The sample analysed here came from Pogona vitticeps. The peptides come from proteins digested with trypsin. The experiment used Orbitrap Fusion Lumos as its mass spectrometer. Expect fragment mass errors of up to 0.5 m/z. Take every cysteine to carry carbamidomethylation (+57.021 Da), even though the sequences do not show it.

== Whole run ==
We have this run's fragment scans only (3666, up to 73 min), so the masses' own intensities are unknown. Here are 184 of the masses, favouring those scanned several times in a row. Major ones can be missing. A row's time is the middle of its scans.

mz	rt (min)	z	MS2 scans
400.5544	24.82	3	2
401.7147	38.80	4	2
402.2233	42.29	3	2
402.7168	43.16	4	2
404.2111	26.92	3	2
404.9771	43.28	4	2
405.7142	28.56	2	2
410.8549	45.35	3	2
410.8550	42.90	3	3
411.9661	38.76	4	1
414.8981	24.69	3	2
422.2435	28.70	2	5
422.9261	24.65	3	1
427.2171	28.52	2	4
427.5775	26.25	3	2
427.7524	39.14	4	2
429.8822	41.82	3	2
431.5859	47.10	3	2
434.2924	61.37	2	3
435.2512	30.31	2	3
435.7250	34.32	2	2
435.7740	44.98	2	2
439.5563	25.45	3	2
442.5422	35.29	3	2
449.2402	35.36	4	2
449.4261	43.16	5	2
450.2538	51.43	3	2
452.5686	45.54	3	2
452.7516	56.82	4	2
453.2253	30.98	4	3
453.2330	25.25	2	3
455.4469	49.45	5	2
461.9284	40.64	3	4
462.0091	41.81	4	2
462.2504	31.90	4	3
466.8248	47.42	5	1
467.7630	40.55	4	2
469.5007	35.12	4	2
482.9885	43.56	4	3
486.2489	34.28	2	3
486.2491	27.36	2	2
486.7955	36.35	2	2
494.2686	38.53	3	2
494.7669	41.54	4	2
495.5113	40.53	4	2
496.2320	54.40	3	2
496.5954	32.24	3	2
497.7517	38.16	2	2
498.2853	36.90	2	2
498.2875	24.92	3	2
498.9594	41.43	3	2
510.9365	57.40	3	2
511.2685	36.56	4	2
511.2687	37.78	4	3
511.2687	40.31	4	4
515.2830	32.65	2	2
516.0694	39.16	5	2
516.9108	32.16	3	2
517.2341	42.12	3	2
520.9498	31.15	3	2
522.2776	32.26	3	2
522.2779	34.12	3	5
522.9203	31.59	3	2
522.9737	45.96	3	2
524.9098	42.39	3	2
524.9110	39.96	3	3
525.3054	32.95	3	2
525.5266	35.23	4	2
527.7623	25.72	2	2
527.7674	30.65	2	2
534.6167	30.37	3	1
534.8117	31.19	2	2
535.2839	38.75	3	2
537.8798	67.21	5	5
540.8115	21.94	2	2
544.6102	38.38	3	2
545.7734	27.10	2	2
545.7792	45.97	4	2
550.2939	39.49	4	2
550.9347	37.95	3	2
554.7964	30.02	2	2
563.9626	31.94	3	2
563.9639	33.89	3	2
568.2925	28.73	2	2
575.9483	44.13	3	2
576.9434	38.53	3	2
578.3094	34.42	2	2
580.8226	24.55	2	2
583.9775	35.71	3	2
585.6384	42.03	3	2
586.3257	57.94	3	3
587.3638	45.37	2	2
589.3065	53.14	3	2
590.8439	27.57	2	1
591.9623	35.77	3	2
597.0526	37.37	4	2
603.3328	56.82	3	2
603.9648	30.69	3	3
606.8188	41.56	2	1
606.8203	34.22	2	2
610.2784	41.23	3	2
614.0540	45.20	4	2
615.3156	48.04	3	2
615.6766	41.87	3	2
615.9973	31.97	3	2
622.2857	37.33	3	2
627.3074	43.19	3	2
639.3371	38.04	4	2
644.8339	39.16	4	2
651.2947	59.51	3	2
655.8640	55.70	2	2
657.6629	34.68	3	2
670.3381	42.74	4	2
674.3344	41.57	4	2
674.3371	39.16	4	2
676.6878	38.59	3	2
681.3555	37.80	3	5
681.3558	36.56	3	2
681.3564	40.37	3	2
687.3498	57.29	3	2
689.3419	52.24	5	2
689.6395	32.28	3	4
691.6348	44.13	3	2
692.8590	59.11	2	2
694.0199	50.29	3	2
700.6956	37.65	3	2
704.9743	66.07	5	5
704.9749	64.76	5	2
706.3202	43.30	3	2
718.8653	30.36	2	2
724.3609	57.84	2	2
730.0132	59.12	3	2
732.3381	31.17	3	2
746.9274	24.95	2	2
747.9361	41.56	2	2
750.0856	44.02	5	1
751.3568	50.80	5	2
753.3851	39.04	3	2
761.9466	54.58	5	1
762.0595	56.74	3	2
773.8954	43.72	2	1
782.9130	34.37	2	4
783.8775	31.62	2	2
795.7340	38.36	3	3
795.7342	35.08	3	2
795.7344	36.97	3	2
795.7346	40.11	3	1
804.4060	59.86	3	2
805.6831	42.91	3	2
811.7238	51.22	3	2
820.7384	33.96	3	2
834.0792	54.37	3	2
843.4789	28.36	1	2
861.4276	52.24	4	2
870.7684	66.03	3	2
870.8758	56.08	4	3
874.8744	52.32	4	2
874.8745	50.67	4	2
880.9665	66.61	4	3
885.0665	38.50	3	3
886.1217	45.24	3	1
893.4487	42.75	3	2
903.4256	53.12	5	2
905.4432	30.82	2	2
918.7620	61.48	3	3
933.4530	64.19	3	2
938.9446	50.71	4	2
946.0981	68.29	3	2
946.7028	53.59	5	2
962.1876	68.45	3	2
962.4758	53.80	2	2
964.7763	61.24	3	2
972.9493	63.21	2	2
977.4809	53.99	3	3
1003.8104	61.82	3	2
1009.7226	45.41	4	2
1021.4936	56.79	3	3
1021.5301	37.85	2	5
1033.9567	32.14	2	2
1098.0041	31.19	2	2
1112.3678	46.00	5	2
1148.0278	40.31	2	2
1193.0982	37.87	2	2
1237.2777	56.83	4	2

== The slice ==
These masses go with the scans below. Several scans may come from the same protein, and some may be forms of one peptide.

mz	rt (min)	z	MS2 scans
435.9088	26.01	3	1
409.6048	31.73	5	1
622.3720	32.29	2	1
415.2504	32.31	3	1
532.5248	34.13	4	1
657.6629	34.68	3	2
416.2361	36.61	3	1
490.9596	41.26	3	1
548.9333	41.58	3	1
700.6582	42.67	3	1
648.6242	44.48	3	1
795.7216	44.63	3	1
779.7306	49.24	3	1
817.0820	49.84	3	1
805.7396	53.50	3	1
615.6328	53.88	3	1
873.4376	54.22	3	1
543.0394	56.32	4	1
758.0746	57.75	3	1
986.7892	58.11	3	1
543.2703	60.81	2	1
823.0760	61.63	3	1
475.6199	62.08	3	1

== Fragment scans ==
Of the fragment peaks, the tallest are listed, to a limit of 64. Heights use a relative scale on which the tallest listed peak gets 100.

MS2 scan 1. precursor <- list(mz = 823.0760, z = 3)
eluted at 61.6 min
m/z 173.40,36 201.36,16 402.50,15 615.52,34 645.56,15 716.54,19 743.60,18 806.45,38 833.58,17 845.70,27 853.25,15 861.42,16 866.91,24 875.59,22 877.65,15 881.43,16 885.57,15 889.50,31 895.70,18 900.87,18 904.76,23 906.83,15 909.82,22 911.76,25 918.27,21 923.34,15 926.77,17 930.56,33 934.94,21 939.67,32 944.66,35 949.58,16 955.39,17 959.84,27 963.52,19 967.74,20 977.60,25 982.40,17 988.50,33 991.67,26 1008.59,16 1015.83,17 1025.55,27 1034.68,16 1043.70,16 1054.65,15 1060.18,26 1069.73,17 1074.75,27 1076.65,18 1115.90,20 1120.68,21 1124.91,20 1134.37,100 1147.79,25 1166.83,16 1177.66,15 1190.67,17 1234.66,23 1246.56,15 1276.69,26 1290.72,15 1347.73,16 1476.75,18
Fragment matches: y19 2+ = 1134.37, a7 = 806.45, a2 = 173.40, y8 = 991.67, b11 = 1234.66, y9 = 1120.68, b8 = 963.52, y6 = 716.54, b13 = 1476.75, y15 2+ = 895.70, b9 = 1076.65, b12 = 1347.73, b2 = 201.36, y5 = 645.56, b10 = 1177.66, y11 = 1290.72
Sequence: TVFSNEREITGLEFQAFSTKY
Est. probability: 0.99
Protein: Acylphosphatase (LOC110089971, A0ABM5F527)

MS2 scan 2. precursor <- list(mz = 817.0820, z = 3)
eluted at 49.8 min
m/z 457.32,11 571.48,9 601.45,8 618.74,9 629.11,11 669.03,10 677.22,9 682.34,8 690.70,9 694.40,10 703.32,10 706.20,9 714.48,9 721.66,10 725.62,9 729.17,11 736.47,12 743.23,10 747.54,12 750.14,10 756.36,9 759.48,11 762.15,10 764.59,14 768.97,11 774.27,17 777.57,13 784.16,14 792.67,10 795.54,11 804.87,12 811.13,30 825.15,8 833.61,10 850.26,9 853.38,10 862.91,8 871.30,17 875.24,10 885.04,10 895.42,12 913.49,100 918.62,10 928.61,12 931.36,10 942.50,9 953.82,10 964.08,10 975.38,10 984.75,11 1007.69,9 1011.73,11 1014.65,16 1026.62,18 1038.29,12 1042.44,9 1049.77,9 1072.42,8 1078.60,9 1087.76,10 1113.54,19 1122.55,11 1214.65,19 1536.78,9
Fragment matches: y8 = 913.49, precursor-H2O 3+ = 811.13, y10 = 1113.54, y11 = 1214.65, y9 = 1026.62, y19 2+ = 1011.73, y8 2+ = 457.32, b15 2+ = 768.97, b11 = 1122.55, b13 2+ = 669.03, b14-H2O 2+ = 703.32, b15 = 1536.78, y5 = 601.45
Sequence: LRSATSASTCSLTSLPSQESLPR
Est. probability: 0.90
Protein: Nuclear mitotic apparatus protein 1 isoform X1 (NUMA1, A0ABM5FVN3)

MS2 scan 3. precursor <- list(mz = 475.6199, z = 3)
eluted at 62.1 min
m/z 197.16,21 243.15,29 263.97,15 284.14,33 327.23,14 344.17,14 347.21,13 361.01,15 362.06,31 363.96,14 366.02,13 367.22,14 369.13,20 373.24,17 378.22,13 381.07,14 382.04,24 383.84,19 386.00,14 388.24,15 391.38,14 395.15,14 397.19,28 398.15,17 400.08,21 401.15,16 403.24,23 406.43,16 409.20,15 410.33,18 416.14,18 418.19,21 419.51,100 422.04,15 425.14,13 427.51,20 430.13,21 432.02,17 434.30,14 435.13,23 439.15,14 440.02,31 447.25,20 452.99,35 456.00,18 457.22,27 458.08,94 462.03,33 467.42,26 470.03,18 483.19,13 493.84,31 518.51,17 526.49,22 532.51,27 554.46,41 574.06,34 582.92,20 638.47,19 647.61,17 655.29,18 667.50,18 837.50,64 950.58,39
Fragment matches: b8 2+ = 419.51, b8 = 837.50, b5 = 554.46, b9 = 950.58, b11-H2O 2+ = 574.06, y3 or b7 2+ = 362.06, y2-H2O = 243.15, y4-H2O = 457.22, b10 2+ = 532.51, b11 2+ = 582.92, b12 2+ = 647.61, y3-H2O = 344.17
Sequence: KRGLVPADILTEI
Est. probability: 0.98
Protein: SH3 and cysteine-rich domain-containing protein 2 isoform X1 (STAC2, A0ABM5GRM3)

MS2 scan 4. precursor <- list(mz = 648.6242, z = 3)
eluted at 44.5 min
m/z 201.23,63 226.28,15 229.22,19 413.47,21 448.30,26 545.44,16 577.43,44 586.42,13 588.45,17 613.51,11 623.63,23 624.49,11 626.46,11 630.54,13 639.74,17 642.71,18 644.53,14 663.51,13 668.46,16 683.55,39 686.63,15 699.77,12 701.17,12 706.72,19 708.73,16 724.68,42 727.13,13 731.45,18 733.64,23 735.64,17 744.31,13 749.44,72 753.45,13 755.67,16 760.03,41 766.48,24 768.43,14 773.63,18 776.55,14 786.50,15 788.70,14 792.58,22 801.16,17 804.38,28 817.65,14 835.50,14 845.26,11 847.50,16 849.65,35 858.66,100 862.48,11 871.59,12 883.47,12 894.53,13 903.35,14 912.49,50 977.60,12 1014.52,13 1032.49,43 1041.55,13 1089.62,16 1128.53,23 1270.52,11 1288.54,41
Fragment matches: y15 2+ = 858.66, y6 = 749.44, a2 = 201.23, y7 = 912.49, y4 = 577.43, b10 = 1032.49, y10 = 1288.54, y15-H2O 2+ = 849.65, y3 = 448.30, y9 = 1128.53, y13-H2O 2+ = 792.58, b2 = 229.22, precursor-H2O 3+ = 642.71, y6-H2O = 731.45, y11 2+ = 708.73, b9 = 903.35, y8 = 1041.55, y12 2+ = 744.31, b10-H2O = 1014.52
Sequence: DLGGNAKCSEYTAEICR
Est. probability: 0.99
Protein: Isocitrate dehydrogenase [NAD] subunit, mitochondrial (IDH3A, A0A6J0T351)

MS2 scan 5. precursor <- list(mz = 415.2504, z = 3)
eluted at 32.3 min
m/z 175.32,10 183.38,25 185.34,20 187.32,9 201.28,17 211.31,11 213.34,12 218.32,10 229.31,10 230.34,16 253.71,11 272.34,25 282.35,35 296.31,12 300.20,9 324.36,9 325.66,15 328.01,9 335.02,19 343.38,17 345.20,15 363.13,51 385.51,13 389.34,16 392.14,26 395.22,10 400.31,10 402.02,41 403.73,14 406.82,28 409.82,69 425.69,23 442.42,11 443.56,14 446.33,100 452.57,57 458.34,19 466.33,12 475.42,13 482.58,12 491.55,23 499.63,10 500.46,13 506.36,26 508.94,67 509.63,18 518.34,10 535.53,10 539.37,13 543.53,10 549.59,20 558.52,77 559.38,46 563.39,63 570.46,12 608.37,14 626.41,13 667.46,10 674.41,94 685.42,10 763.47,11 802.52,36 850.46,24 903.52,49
Fragment matches: y5 = 446.33, y7 = 674.41, y11 2+ = 558.52, y10 2+ = 508.94, y9 2+ = 452.57, y9 = 903.52, y8 2+ = 402.02, y8 = 802.52, b11 2+ or y11-H2O 2+ = 549.59, b6 2+ = 343.38, y4 = 389.34, b5 = 570.46, b4 = 442.42, b6 = 685.42, y2 = 218.32, b6-H2O = 667.46
Sequence: KVLTKDLGGNAK
Est. probability: 0.99
Protein: Isocitrate dehydrogenase [NAD] subunit, mitochondrial (IDH3A, A0A6J0T351)

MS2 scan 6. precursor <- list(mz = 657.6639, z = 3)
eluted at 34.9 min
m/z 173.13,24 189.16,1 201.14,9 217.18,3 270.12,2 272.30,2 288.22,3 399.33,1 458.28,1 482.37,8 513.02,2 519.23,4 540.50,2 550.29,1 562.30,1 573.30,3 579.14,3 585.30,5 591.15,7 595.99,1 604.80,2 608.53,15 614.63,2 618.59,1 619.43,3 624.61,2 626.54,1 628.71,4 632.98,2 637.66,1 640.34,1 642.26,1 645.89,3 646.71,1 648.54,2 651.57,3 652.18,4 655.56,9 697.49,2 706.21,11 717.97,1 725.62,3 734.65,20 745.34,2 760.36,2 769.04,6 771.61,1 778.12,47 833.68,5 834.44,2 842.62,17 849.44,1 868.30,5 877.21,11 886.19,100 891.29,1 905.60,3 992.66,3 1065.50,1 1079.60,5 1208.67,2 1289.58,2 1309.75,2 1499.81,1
Fragment matches: y17 2+ = 886.19, y15 2+ = 778.12, a2 = 173.13, y14 2+ = 734.65, y16 2+ = 842.62, y13 2+ or y6 = 706.21, y17-H2O 2+ = 877.21, b2 = 201.14, y12 2+ = 655.56, y4 = 482.37, y17 3+ = 591.15, y15-H2O 2+ = 769.04, y10 = 1079.60, y15 3+ = 519.23, y18 3+ = 628.71, y9 = 992.66, y5 = 619.43, b3 = 288.22, y14-H2O 2+ = 725.62, y8 = 905.60, y10 2+ = 540.50, y11 = 1208.67, y12 = 1309.75, y11 2+ = 604.80
Sequence: SLSESGTTESSKASHPLPR
Est. probability: 0.99
Protein: Nuclear mitotic apparatus protein 1 isoform X1 (NUMA1, A0ABM5FVN3)

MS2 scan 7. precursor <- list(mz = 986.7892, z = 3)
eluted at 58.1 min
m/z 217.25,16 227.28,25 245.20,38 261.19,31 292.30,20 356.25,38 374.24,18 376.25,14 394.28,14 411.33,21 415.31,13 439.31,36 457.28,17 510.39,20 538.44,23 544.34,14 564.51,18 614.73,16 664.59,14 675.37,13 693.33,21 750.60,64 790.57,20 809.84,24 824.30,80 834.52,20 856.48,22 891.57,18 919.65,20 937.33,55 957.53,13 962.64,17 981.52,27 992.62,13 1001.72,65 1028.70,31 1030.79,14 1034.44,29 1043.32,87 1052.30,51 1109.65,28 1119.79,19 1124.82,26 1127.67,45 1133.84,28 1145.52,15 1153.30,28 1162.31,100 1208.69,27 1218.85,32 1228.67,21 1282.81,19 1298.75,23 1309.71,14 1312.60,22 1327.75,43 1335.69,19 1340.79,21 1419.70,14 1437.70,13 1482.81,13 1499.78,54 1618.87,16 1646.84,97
Fragment matches: b21 2+ = 1162.31, b15 = 1646.84, b19-H2O 2+ = 1043.32, b15 2+ = 824.30, b18 2+ = 1001.72, b14 2+ = 750.60, b17 2+ or b25 3+ = 937.33, b14 = 1499.78, b19 2+ = 1052.30, b10 = 1127.67, b12 = 1327.75, b4 = 439.31, b22 2+ = 1218.85, b9 = 1028.70, y18 2+ = 1034.44, b20 2+ = 1133.84, b21-H2O 2+ = 1153.30, b10-H2O = 1109.65, b20-H2O 2+ = 1124.82, b5 = 538.44, y11 = 1312.60, y7 = 856.48, b24 2+ = 1340.79, b11 = 1228.67, y6 = 693.33, b3 = 292.30, b8 = 891.57, b10 2+ = 564.51, y3 = 394.28, y3-H2O = 376.25, b12-H2O = 1309.71, b12 2+ = 664.59, y6-H2O = 675.37, y8 = 957.53, b14-NH3 = 1482.81, b18-H2O 2+ = 992.62
Sequence: YGAFVKPQHVTVGDFPEETYGLEDEM
Est. probability: 0.99
Protein: Tubulin-folding cofactor B (TBCB, A0A6J0T9Z1)

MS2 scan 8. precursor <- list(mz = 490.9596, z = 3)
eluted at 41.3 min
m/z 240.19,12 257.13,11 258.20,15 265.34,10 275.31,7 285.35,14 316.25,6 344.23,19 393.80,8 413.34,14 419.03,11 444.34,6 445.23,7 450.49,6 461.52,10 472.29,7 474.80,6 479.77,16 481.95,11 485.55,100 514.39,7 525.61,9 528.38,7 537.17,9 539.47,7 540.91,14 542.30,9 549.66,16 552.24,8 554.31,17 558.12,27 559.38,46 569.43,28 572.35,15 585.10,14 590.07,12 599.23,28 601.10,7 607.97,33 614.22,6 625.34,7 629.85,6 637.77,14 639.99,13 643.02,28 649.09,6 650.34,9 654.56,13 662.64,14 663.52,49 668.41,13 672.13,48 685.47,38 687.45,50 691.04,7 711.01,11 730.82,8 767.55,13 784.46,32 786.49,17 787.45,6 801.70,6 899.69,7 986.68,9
Fragment matches: y6 = 687.45, y12 2+ = 672.13, y5 = 559.38, b6 = 685.47, y11 2+ = 607.97, b7 = 784.46, a3 or y6 2+ = 344.23, b5-H2O = 554.31, y7 = 786.49, b5 = 572.35, y2-NH3 = 258.20, b6-NH3 = 668.41, b11-H2O 2+ = 590.07, b2-NH3 = 240.19, b2 or y2-H2O = 257.13, y5-NH3 = 542.30, y9 = 986.68, y7 2+ = 393.80, y4 = 445.23, y2 = 275.31, y8 = 899.69, y7 isotope = 787.45, y8 2+ = 450.49
Sequence: KQDLSLVKNAVQK
Est. probability: 0.99
Protein: V-type proton ATPase subunit E 1 (ATP6V1E1, A0A6J0TB53)

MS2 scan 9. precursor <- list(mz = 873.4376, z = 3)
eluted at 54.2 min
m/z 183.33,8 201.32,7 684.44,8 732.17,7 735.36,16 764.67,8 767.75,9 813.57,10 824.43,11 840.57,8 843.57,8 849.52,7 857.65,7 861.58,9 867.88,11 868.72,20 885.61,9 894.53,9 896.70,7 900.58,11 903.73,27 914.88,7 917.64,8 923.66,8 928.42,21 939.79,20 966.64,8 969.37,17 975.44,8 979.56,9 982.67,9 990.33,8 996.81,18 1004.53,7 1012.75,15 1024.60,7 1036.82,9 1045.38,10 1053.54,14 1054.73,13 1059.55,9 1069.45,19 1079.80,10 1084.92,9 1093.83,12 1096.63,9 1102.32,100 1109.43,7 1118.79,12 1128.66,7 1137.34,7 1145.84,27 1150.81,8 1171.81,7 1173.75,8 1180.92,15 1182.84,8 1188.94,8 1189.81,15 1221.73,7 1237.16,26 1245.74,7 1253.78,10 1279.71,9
Fragment matches: y21 2+ = 1102.32, y22 2+ = 1145.84, y17 2+ = 903.73, b20 2+ = 928.42, y19 2+ = 996.81, y21 3+ = 735.36, y20 2+ = 1053.54, y15 2+ = 824.43, b9 = 813.57, y14 2+ = 767.75, y8 = 917.64, y23 2+ = 1188.94, y13 2+ = 732.17
Sequence: LGASSPNDAASNATLMSLPGYRPATR
Est. probability: 0.90
Protein: Nuclear mitotic apparatus protein 1 isoform X1 (NUMA1, A0ABM5FVN3)

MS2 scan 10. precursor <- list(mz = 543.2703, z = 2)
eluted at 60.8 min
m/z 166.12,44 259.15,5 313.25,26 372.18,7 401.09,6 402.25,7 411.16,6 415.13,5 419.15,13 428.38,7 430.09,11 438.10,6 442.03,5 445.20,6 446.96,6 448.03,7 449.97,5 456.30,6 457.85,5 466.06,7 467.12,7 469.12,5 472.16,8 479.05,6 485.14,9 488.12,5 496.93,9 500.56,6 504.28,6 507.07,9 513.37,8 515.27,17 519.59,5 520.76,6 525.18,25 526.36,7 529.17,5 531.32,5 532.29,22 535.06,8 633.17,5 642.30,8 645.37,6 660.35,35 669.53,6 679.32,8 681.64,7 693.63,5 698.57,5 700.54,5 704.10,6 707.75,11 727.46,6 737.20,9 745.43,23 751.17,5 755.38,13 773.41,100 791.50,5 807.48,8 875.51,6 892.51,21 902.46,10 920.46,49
Fragment matches: b6 = 773.41, b7 = 920.46, y1 = 166.12, b5 = 660.35, y2 = 313.25, a6 = 745.43, a7 = 892.51, b6-H2O = 755.38, b7-H2O = 902.46, b5-H2O = 642.30, b3 = 402.25, b4 = 531.32
Sequence: KLCEELFF
Est. probability: 0.95
Protein: Phosphomannomutase (PMM2, A0ABM5F0V0)

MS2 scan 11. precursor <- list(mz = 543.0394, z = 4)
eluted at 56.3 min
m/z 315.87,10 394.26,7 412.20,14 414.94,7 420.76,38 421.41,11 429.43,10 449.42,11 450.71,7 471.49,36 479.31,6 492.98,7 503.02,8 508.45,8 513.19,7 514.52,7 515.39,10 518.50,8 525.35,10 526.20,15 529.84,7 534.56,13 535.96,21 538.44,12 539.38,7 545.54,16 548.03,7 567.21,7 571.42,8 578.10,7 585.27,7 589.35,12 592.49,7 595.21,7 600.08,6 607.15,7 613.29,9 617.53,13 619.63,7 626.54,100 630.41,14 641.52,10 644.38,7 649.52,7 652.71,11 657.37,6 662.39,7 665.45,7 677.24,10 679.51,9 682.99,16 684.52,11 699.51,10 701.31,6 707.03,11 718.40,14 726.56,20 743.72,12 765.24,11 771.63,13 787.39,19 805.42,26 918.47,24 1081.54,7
Fragment matches: y10 2+ = 626.54, y7 2+ = 420.76, y8 2+ = 471.49, b7 = 805.42, b8 = 918.47, y9-H2O 2+ = 535.96, y12 2+ = 726.56, b7-H2O = 787.39, y11 2+ = 682.99, y5 = 630.41, b6 = 718.40, y10-H2O 2+ = 617.53, b5 = 589.35, y4-H2O = 515.39, y5 2+ = 315.87, b5-H2O = 571.42, b9 = 1081.54, b11 2+ = 665.45, b6-NH3 = 701.31
Sequence: KMESLESLYFTPIPTRTR
Est. probability: 0.99
Protein: Nuclear mitotic apparatus protein 1 isoform X1 (NUMA1, A0ABM5FVN3)

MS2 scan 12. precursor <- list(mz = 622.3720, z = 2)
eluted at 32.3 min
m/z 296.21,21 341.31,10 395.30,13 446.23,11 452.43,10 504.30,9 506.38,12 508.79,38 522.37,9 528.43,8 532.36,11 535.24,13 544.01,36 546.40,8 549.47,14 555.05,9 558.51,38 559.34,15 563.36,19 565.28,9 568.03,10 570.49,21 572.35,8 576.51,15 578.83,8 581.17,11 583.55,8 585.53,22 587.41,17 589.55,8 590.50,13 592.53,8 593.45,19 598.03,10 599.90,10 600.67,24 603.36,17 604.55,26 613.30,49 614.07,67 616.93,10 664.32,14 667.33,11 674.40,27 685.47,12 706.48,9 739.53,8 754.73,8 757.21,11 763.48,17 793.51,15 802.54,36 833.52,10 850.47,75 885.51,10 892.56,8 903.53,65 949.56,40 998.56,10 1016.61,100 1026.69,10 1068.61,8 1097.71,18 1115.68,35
Same neutral mass as scan 5, in a different charge state and at about the same time. Shared peaks include that scan's b6, y5, y7, y8, y9, y9 2+, y10 2+ and y11 2+.
Fragment matches: y10 = 1016.61, y9 = 903.53, precursor-H2O 2+ = 613.30, y11 2+ = 558.51, y10 2+ = 508.79, y8 = 802.54, y11 = 1115.68, y7 = 674.40, b5 = 570.49, b11 = 1097.71, y6 = 559.34, b11 2+ or y11-H2O 2+ = 549.47, b6 = 685.47, y5 = 446.23, b3 = 341.31, b10 = 1026.69, y9 2+ = 452.43, y9-H2O = 885.51
Sequence: KVLTKDLGGNAK
Est. probability: 0.99
Protein: Isocitrate dehydrogenase [NAD] subunit, mitochondrial (IDH3A, A0A6J0T351)

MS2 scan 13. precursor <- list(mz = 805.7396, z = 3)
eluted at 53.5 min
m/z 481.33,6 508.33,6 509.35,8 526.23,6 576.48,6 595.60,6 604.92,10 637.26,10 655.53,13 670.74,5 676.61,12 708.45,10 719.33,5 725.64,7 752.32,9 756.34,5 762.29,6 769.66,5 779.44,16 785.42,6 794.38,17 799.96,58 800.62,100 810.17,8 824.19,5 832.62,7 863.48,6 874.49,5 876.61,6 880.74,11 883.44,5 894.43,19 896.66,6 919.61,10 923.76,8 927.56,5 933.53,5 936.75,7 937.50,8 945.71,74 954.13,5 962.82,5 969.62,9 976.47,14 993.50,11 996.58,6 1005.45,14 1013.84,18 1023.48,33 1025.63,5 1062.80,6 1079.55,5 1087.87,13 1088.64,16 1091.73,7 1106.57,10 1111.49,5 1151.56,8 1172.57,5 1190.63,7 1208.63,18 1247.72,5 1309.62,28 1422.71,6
Fragment matches: y17 2+ = 945.71, precursor-H2O 3+ = 799.96, y9 = 1023.48, y12 = 1309.62, y8 = 894.43, y11 = 1208.63, y18 2+ = 1013.84, b9-H2O = 1088.64, y7 = 779.44, b8-NH3 = 976.47, y9-H2O = 1005.45, y12 2+ = 655.53, y19 2+ = 1087.87, y18 3+ = 676.61, b8 = 993.50, b9 = 1106.57, y6 = 708.45, y5 = 637.26, y11 2+ = 604.92, b6 = 752.32, y10 = 1151.56, b4-NH3 = 509.35, y15 2+ = 832.62, b7-NH3 = 863.48, y10 2+ = 576.48, y13 = 1422.71, b4 = 526.23, b4-H2O = 508.33
Sequence: QLFHPEQLITGKEDAANNYAR
Est. probability: 0.99
Protein: Tubulin alpha chain (LOC110078208, A0A6J0TNJ6)

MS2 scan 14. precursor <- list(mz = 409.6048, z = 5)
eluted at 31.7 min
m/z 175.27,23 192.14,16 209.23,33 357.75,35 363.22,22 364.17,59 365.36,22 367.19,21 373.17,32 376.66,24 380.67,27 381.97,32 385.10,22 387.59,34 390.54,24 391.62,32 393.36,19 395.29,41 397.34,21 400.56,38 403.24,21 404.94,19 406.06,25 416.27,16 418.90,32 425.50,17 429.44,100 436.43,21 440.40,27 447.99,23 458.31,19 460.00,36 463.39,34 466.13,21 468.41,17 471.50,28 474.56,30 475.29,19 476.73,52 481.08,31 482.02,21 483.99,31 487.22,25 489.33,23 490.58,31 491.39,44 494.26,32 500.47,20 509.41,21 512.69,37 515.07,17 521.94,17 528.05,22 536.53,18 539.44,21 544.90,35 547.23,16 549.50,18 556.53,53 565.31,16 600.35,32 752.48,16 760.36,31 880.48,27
Fragment matches: y3 = 364.17, b9 2+ = 544.90, y4 = 463.39, b2 = 209.23, y12 3+ = 494.26, y5 = 600.35, b8 2+ = 481.08, y6 = 760.36, y6 2+ = 380.67, precursor-H2O 5+ = 406.06, b7 2+ = 416.27, b5 = 565.31
Sequence: AHTVRHEEKVPCHVCGK
Est. probability: 0.98
Protein: Myc-associated zinc finger protein isoform X1 (MAZ, A0ABM5EID1)

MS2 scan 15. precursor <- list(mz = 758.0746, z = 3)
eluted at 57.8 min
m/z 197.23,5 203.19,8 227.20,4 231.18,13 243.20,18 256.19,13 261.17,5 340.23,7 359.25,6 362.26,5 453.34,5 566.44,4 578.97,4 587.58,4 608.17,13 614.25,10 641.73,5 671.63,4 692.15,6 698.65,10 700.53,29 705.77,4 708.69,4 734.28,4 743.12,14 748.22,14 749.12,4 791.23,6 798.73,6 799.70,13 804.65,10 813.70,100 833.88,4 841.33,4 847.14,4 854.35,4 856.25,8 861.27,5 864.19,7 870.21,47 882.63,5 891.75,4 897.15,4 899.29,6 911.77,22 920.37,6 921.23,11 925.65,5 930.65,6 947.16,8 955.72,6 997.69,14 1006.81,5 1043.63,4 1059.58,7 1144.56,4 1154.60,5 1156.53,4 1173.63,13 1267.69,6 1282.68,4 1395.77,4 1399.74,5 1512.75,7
Fragment matches: b14 2+ = 813.70, b15 2+ = 870.21, b12 2+ = 700.53, b16-H2O 2+ = 911.77, y2-H2O = 243.20, b18-H2O 2+ = 997.69, b10 = 1173.63, b2 = 231.18, b16 3+ = 614.25, b14-H2O 2+ = 804.65, b17-H2O 2+ = 947.16, a2 = 203.19, b9 = 1059.58, b13 = 1512.75, b3 = 359.25, b8 = 930.65, y3 = 362.26, b18 2+ = 1006.81, b12 = 1399.74, y2 = 261.17, b10 2+ = 587.58
Sequence: MVQSKKDIENPEIIITATEL
Est. probability: 0.99
Protein: Pyridoxal kinase (PDXK, A0ABM5FY06)

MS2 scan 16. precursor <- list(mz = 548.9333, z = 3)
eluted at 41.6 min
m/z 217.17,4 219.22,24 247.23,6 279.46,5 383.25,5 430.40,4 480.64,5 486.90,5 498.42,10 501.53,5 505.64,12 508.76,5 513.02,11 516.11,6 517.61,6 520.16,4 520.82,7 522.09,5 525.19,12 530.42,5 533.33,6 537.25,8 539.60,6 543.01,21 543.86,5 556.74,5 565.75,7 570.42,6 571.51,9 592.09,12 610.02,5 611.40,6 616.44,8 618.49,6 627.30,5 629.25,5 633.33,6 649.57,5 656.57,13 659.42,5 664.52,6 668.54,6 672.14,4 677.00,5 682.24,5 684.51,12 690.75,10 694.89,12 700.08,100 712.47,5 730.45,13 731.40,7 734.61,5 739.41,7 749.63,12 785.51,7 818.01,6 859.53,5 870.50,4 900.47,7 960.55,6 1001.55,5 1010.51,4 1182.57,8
Fragment matches: y13 2+ = 700.08, a2 = 219.22, precursor-H2O 3+ = 543.01, y12 2+ = 656.57, y11 2+ = 592.09, y14 2+ = 749.63, y9 2+ = 505.64, y13-H2O 2+ = 690.75, y11 = 1182.57, b2 = 247.23, y5 = 627.30, y9 = 1010.51, b5 = 520.16
Sequence: FVSEGDGGRLKTESY
Est. probability: 0.99
Protein: Programmed cell death protein 4 (PDCD4, A0ABM5G1Y6)

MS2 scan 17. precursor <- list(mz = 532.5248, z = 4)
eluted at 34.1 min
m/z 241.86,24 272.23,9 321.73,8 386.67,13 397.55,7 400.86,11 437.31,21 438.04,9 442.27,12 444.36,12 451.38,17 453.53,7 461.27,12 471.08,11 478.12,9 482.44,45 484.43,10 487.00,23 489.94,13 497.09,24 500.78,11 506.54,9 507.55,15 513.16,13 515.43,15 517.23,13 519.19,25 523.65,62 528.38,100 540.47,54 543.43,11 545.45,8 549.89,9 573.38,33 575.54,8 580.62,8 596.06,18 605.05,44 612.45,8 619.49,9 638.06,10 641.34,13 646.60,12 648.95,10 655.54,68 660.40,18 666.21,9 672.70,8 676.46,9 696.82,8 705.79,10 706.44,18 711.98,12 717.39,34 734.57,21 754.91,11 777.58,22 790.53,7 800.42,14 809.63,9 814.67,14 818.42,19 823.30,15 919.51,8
Compared with scan 6, this peptide measures about 156.10 Da heavier. Recurring here: scan 6's y4, y5, y10 2+, y11 2+, y12 2+ and y14 2+. Moved by the same mass: scan 6's b3 to 444.36 (b4 here).
Fragment matches: precursor-H2O 4+ = 528.38, y12 2+ = 655.54, y10 2+ = 540.47, y4 = 482.44, y11 2+ = 605.05, b7 = 717.39, b5 = 573.38, y4 2+ = 241.86, y7 = 777.58, y14 2+ = 734.57, b8 = 818.42, y6 = 706.44, b6 = 660.40, b8-H2O = 800.42, b4 = 444.36, b15 2+ = 754.91, y5 = 619.49, y2 = 272.23, b9 = 919.51, a5 = 545.45, b6-H2O 2+ = 321.73, y13-H2O 2+ = 696.82, a8 = 790.53, y8 2+ = 453.53
Sequence: RSLSESGTTESSKASHPLPR
Est. probability: 0.99
Protein: Nuclear mitotic apparatus protein 1 isoform X1 (NUMA1, A0ABM5FVN3)

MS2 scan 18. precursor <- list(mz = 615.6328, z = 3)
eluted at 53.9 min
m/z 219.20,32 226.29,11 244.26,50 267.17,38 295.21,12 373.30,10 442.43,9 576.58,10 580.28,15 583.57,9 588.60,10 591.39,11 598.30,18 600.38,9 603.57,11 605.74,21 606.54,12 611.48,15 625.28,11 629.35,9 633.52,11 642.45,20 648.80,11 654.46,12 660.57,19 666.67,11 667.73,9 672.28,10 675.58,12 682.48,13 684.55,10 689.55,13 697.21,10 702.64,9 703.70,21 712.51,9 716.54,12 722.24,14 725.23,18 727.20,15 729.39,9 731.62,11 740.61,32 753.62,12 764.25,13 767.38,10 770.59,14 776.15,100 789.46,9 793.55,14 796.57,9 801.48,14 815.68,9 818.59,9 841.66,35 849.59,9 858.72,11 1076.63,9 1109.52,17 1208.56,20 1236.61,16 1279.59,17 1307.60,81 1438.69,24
Fragment matches: y13 2+ = 776.15, y2 = 244.26, a2 = 267.17, y14 2+ = 841.66, y12 2+ = 740.61, y11 2+ = 660.57, y10 2+ = 580.28, b13 2+ = 801.48, y7 = 770.59, b2 = 295.21, y4 = 442.43, b11 2+ = 702.64
Sequence: YMACCLLYRGDVVPK
Est. probability: 0.98
Protein: Tubulin alpha chain (LOC110078208, A0A6J0TNJ6)

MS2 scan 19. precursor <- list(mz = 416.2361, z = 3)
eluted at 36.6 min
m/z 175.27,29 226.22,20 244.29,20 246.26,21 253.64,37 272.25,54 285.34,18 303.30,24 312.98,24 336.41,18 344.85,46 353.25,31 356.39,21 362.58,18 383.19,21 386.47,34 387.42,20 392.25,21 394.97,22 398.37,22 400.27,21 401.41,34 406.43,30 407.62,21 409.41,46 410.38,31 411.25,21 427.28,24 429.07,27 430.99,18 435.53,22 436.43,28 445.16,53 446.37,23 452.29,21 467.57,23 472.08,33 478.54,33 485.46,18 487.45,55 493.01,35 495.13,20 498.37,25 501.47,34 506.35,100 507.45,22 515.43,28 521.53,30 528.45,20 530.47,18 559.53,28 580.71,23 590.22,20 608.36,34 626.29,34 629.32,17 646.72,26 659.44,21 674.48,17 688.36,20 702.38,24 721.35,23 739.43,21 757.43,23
Fragment matches: b3 or b7 2+ = 445.16, b5 2+ = 344.85, b6 2+ = 401.41, b8 2+ = 501.47, y5 = 559.53, b3-H2O = 427.28, y2 = 246.26, b5 = 688.36, y6 = 674.48
Sequence: CRKQDLSLVK
Est. probability: 0.90
Protein: V-type proton ATPase subunit E 1 (ATP6V1E1, A0A6J0TB53)

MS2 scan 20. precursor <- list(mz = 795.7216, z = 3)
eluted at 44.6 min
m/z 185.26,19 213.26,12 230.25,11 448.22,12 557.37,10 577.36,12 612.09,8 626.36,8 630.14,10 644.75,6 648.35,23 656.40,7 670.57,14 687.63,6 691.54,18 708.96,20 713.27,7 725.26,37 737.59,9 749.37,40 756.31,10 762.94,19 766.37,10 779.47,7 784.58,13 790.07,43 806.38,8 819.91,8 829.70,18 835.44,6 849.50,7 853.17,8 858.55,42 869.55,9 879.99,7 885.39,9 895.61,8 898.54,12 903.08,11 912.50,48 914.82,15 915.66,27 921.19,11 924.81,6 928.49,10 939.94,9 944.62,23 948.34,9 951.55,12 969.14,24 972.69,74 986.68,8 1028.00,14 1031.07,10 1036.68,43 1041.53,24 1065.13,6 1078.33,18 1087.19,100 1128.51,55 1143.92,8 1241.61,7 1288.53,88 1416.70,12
Against scan 4, this peptide measures about 441.29 Da heavier. Shared peaks include that scan's y4, y6, y7, y8, y9, y10, y11 2+ and y15 2+. Shifted by that mass: scan 4's b2 to 670.57 (b6 here).
Fragment matches: y19 2+ = 1087.19, y10 = 1288.53, y17 2+ = 972.69, y9 = 1128.51, y7 = 912.50, precursor-H2O 3+ = 790.07, y18 2+ = 1036.68, y15 2+ = 858.55, y6 = 749.37, y19 3+ = 725.26, y8 = 1041.53, y5 = 648.35, y11 2+ = 708.96, y20 3+ = 762.94, a2 = 185.26, y18 3+ = 691.54, y14 2+ = 829.70, y16 2+ = 914.82, b6 = 670.57, b8 = 784.58, b2 = 213.26, y3 = 448.22, y4 = 577.36, b10-H2O = 951.55, b9 = 898.54, y11 = 1416.70, b5 = 557.37, b14 2+ = 737.59, b16 2+ = 869.55, y20 2+ = 1143.92, y15-H2O 2+ = 849.50, y10 2+ = 644.75
Sequence: VLTKDLGGNAKCSEYTAEICR
Est. probability: 0.99
Protein: Isocitrate dehydrogenase [NAD] subunit, mitochondrial (IDH3A, A0A6J0T351)

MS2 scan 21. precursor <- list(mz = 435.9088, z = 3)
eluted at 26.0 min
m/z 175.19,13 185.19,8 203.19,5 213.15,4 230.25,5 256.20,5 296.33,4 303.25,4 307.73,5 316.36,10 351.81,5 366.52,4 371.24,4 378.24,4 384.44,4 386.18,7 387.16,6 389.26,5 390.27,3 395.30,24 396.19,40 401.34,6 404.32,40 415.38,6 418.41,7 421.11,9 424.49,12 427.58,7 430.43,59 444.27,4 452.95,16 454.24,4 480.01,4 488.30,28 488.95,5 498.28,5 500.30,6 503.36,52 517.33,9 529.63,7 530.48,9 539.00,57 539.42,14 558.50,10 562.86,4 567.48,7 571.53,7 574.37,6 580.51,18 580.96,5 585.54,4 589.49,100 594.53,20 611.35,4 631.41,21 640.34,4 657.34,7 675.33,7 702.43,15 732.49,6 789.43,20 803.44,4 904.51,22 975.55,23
Fragment matches: y11 2+ = 589.49, y10 2+ = 539.00, y4 = 503.36, y3 = 404.32, y9 2+ = 488.30, y7 2+ = 395.30, y9 = 975.55, y8 = 904.51, y5 = 631.41, y7 = 789.43, y11-H2O 2+ = 580.51, y8 2+ = 452.95, y1 = 175.19, y5 2+ = 316.36, b5 = 517.33, b7-H2O = 657.34, b7 = 675.33, b6 = 574.37, y6 = 732.49, b5-NH3 = 500.30, b2 = 230.25, b2-NH3 = 213.15, b8 = 803.44
Sequence: KTTADGTKVTQR
Est. probability: 0.99
Protein: Pyridoxal kinase (PDXK, A0ABM5FY06)

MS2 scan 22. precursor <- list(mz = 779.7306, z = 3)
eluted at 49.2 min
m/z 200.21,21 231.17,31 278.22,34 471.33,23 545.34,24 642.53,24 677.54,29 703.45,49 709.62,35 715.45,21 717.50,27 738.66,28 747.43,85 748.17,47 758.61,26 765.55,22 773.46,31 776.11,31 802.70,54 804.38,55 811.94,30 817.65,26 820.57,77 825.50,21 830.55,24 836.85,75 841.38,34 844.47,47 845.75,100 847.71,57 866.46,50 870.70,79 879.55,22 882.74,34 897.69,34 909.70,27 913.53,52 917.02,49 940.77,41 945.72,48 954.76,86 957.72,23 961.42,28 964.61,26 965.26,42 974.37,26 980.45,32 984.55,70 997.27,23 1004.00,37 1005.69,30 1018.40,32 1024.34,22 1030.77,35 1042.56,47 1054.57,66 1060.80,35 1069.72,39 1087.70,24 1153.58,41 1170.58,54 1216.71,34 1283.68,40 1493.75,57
Fragment matches: b15 2+ = 845.75, y16 2+ = 954.76, y12 2+ = 747.43, b10 = 1054.57, y14 2+ = 847.71, y12 = 1493.75, y9 = 1170.58, y7 = 913.53, y18 3+ = 703.45, b8 = 844.47, y8 = 1042.56, y10 = 1283.68, b18 2+ = 1030.77, y2 = 278.22, y17 2+ = 1018.40, b2 = 231.17, y13 2+ = 811.94, y12-H2O 2+ = 738.66, b16 2+ = 909.70, b5 = 545.34, y10 2+ = 642.53, b9 2+ = 471.33, b7 = 715.45
Sequence: TEAKDVAEPLLQEHQQIEMK
Est. probability: 0.99
Protein: Anion exchange protein (SLC4A1, A0ABM5GRM5)

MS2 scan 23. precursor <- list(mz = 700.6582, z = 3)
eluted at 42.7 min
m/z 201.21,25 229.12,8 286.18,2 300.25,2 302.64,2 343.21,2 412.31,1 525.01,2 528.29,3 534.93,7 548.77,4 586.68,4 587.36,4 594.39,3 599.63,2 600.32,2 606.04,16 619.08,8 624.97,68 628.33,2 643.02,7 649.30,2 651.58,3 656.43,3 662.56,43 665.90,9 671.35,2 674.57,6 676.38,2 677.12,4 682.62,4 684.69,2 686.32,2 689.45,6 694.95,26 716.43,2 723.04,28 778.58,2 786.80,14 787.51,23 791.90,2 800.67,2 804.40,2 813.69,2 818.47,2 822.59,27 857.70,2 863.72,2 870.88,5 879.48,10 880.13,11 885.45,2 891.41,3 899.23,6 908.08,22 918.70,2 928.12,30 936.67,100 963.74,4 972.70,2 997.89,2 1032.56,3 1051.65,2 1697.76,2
Relative to scan 4, this peptide measures about 156.10 Da heavier. Recurring here: that scan's b2 and b10. Moved by the same mass, divided by the ion's charge: scan 4's y11 2+ to 786.80 (y12 2+ here), y12 2+ to 822.59 (y13 2+ here), y15 2+ to 936.67 (y16 2+ here).
Fragment matches: y16 2+ = 936.67, y16 3+ = 624.97, y17 3+ = 662.56, y11 2+ = 723.04, y13 2+ = 822.59, precursor-H2O 3+ = 694.95, a2 = 201.21, y15 2+ = 908.08, y15 3+ = 606.04, y12 2+ = 786.80, y14 2+ = 879.48, b2 = 229.12, y8 2+ = 534.93, b17 2+ = 963.74, y4-NH3 = 587.36, y14 3+ = 586.68, y13 3+ = 548.77, b10 = 1032.56, b7 = 656.43, b6 = 528.29, y4 2+ = 302.64, y5-NH3 = 716.43, b3 = 286.18, b4 = 343.21
Sequence: DLGGNAKCSEYTAEICRR
Est. probability: 0.99
Protein: Isocitrate dehydrogenase [NAD] subunit, mitochondrial (IDH3A, A0A6J0T351)

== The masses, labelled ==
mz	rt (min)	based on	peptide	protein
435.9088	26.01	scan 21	KTTADGTKVTQR	PDXK
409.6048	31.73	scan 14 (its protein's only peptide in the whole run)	AHTVRHEEKVPCHVCGK	MAZ (rests on one peptide)
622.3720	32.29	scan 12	KVLTKDLGGNAK	IDH3A
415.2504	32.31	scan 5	KVLTKDLGGNAK	IDH3A
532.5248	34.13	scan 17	RSLSESGTTESSKASHPLPR	NUMA1
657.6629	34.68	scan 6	SLSESGTTESSKASHPLPR	NUMA1
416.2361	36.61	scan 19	CRKQDLSLVK	ATP6V1E1
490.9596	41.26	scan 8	KQDLSLVKNAVQK	ATP6V1E1
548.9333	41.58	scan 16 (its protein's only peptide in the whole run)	FVSEGDGGRLKTESY	PDCD4 (rests on one peptide)
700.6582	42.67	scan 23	DLGGNAKCSEYTAEICRR	IDH3A
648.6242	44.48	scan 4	DLGGNAKCSEYTAEICR	IDH3A
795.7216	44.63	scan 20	VLTKDLGGNAKCSEYTAEICR	IDH3A
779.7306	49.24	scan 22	TEAKDVAEPLLQEHQQIEMK	SLC4A1
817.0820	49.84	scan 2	LRSATSASTCSLTSLPSQESLPR	NUMA1
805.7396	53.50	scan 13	QLFHPEQLITGKEDAANNYAR	Tubulin alpha chain (A0A6J0TNJ6)
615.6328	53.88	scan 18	YMACCLLYRGDVVPK	Tubulin alpha chain (A0A6J0TNJ6)
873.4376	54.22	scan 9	LGASSPNDAASNATLMSLPGYRPATR	NUMA1
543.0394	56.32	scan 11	KMESLESLYFTPIPTRTR	NUMA1
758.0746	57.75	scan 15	MVQSKKDIENPEIIITATEL	PDXK
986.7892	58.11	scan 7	YGAFVKPQHVTVGDFPEETYGLEDEM	TBCB
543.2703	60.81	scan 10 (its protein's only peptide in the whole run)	KLCEELFF	PMM2 (rests on one peptide)
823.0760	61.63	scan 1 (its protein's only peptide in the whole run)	TVFSNEREITGLEFQAFSTKY	Acylphosphatase (A0ABM5F527) (rests on one peptide)
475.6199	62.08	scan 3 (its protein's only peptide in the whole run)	KRGLVPADILTEI	STAC2 (rests on one peptide)

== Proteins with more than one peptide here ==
- Scans 2, 6, 9, 11 and 17: 5 peptides of Nuclear mitotic apparatus protein 1 isoform X1 (NUMA1, A0ABM5FVN3). These scans cover residues 1774-1811 and 1883-1931 of its 2167 residues.
- Scans 4, 5, 12, 20 and 23: 4 peptides of Isocitrate dehydrogenase [NAD] subunit, mitochondrial (IDH3A, A0A6J0T351). These scans cover residues 338-360 of its 365 residues.
- Scans 8 and 19: 2 peptides of V-type proton ATPase subunit E 1 (ATP6V1E1, A0A6J0TB53). These scans cover residues 136-150 of its 226 residues.
- Scans 13 and 18: 2 peptides of Tubulin alpha chain (LOC110078208, A0A6J0TNJ6). These scans cover residues 85-105 and 312-326 of its 452 residues.
- Scans 15 and 21: 2 peptides of Pyridoxal kinase (PDXK, A0ABM5FY06). These scans cover residues 209-220 and 295-314 of its 314 residues.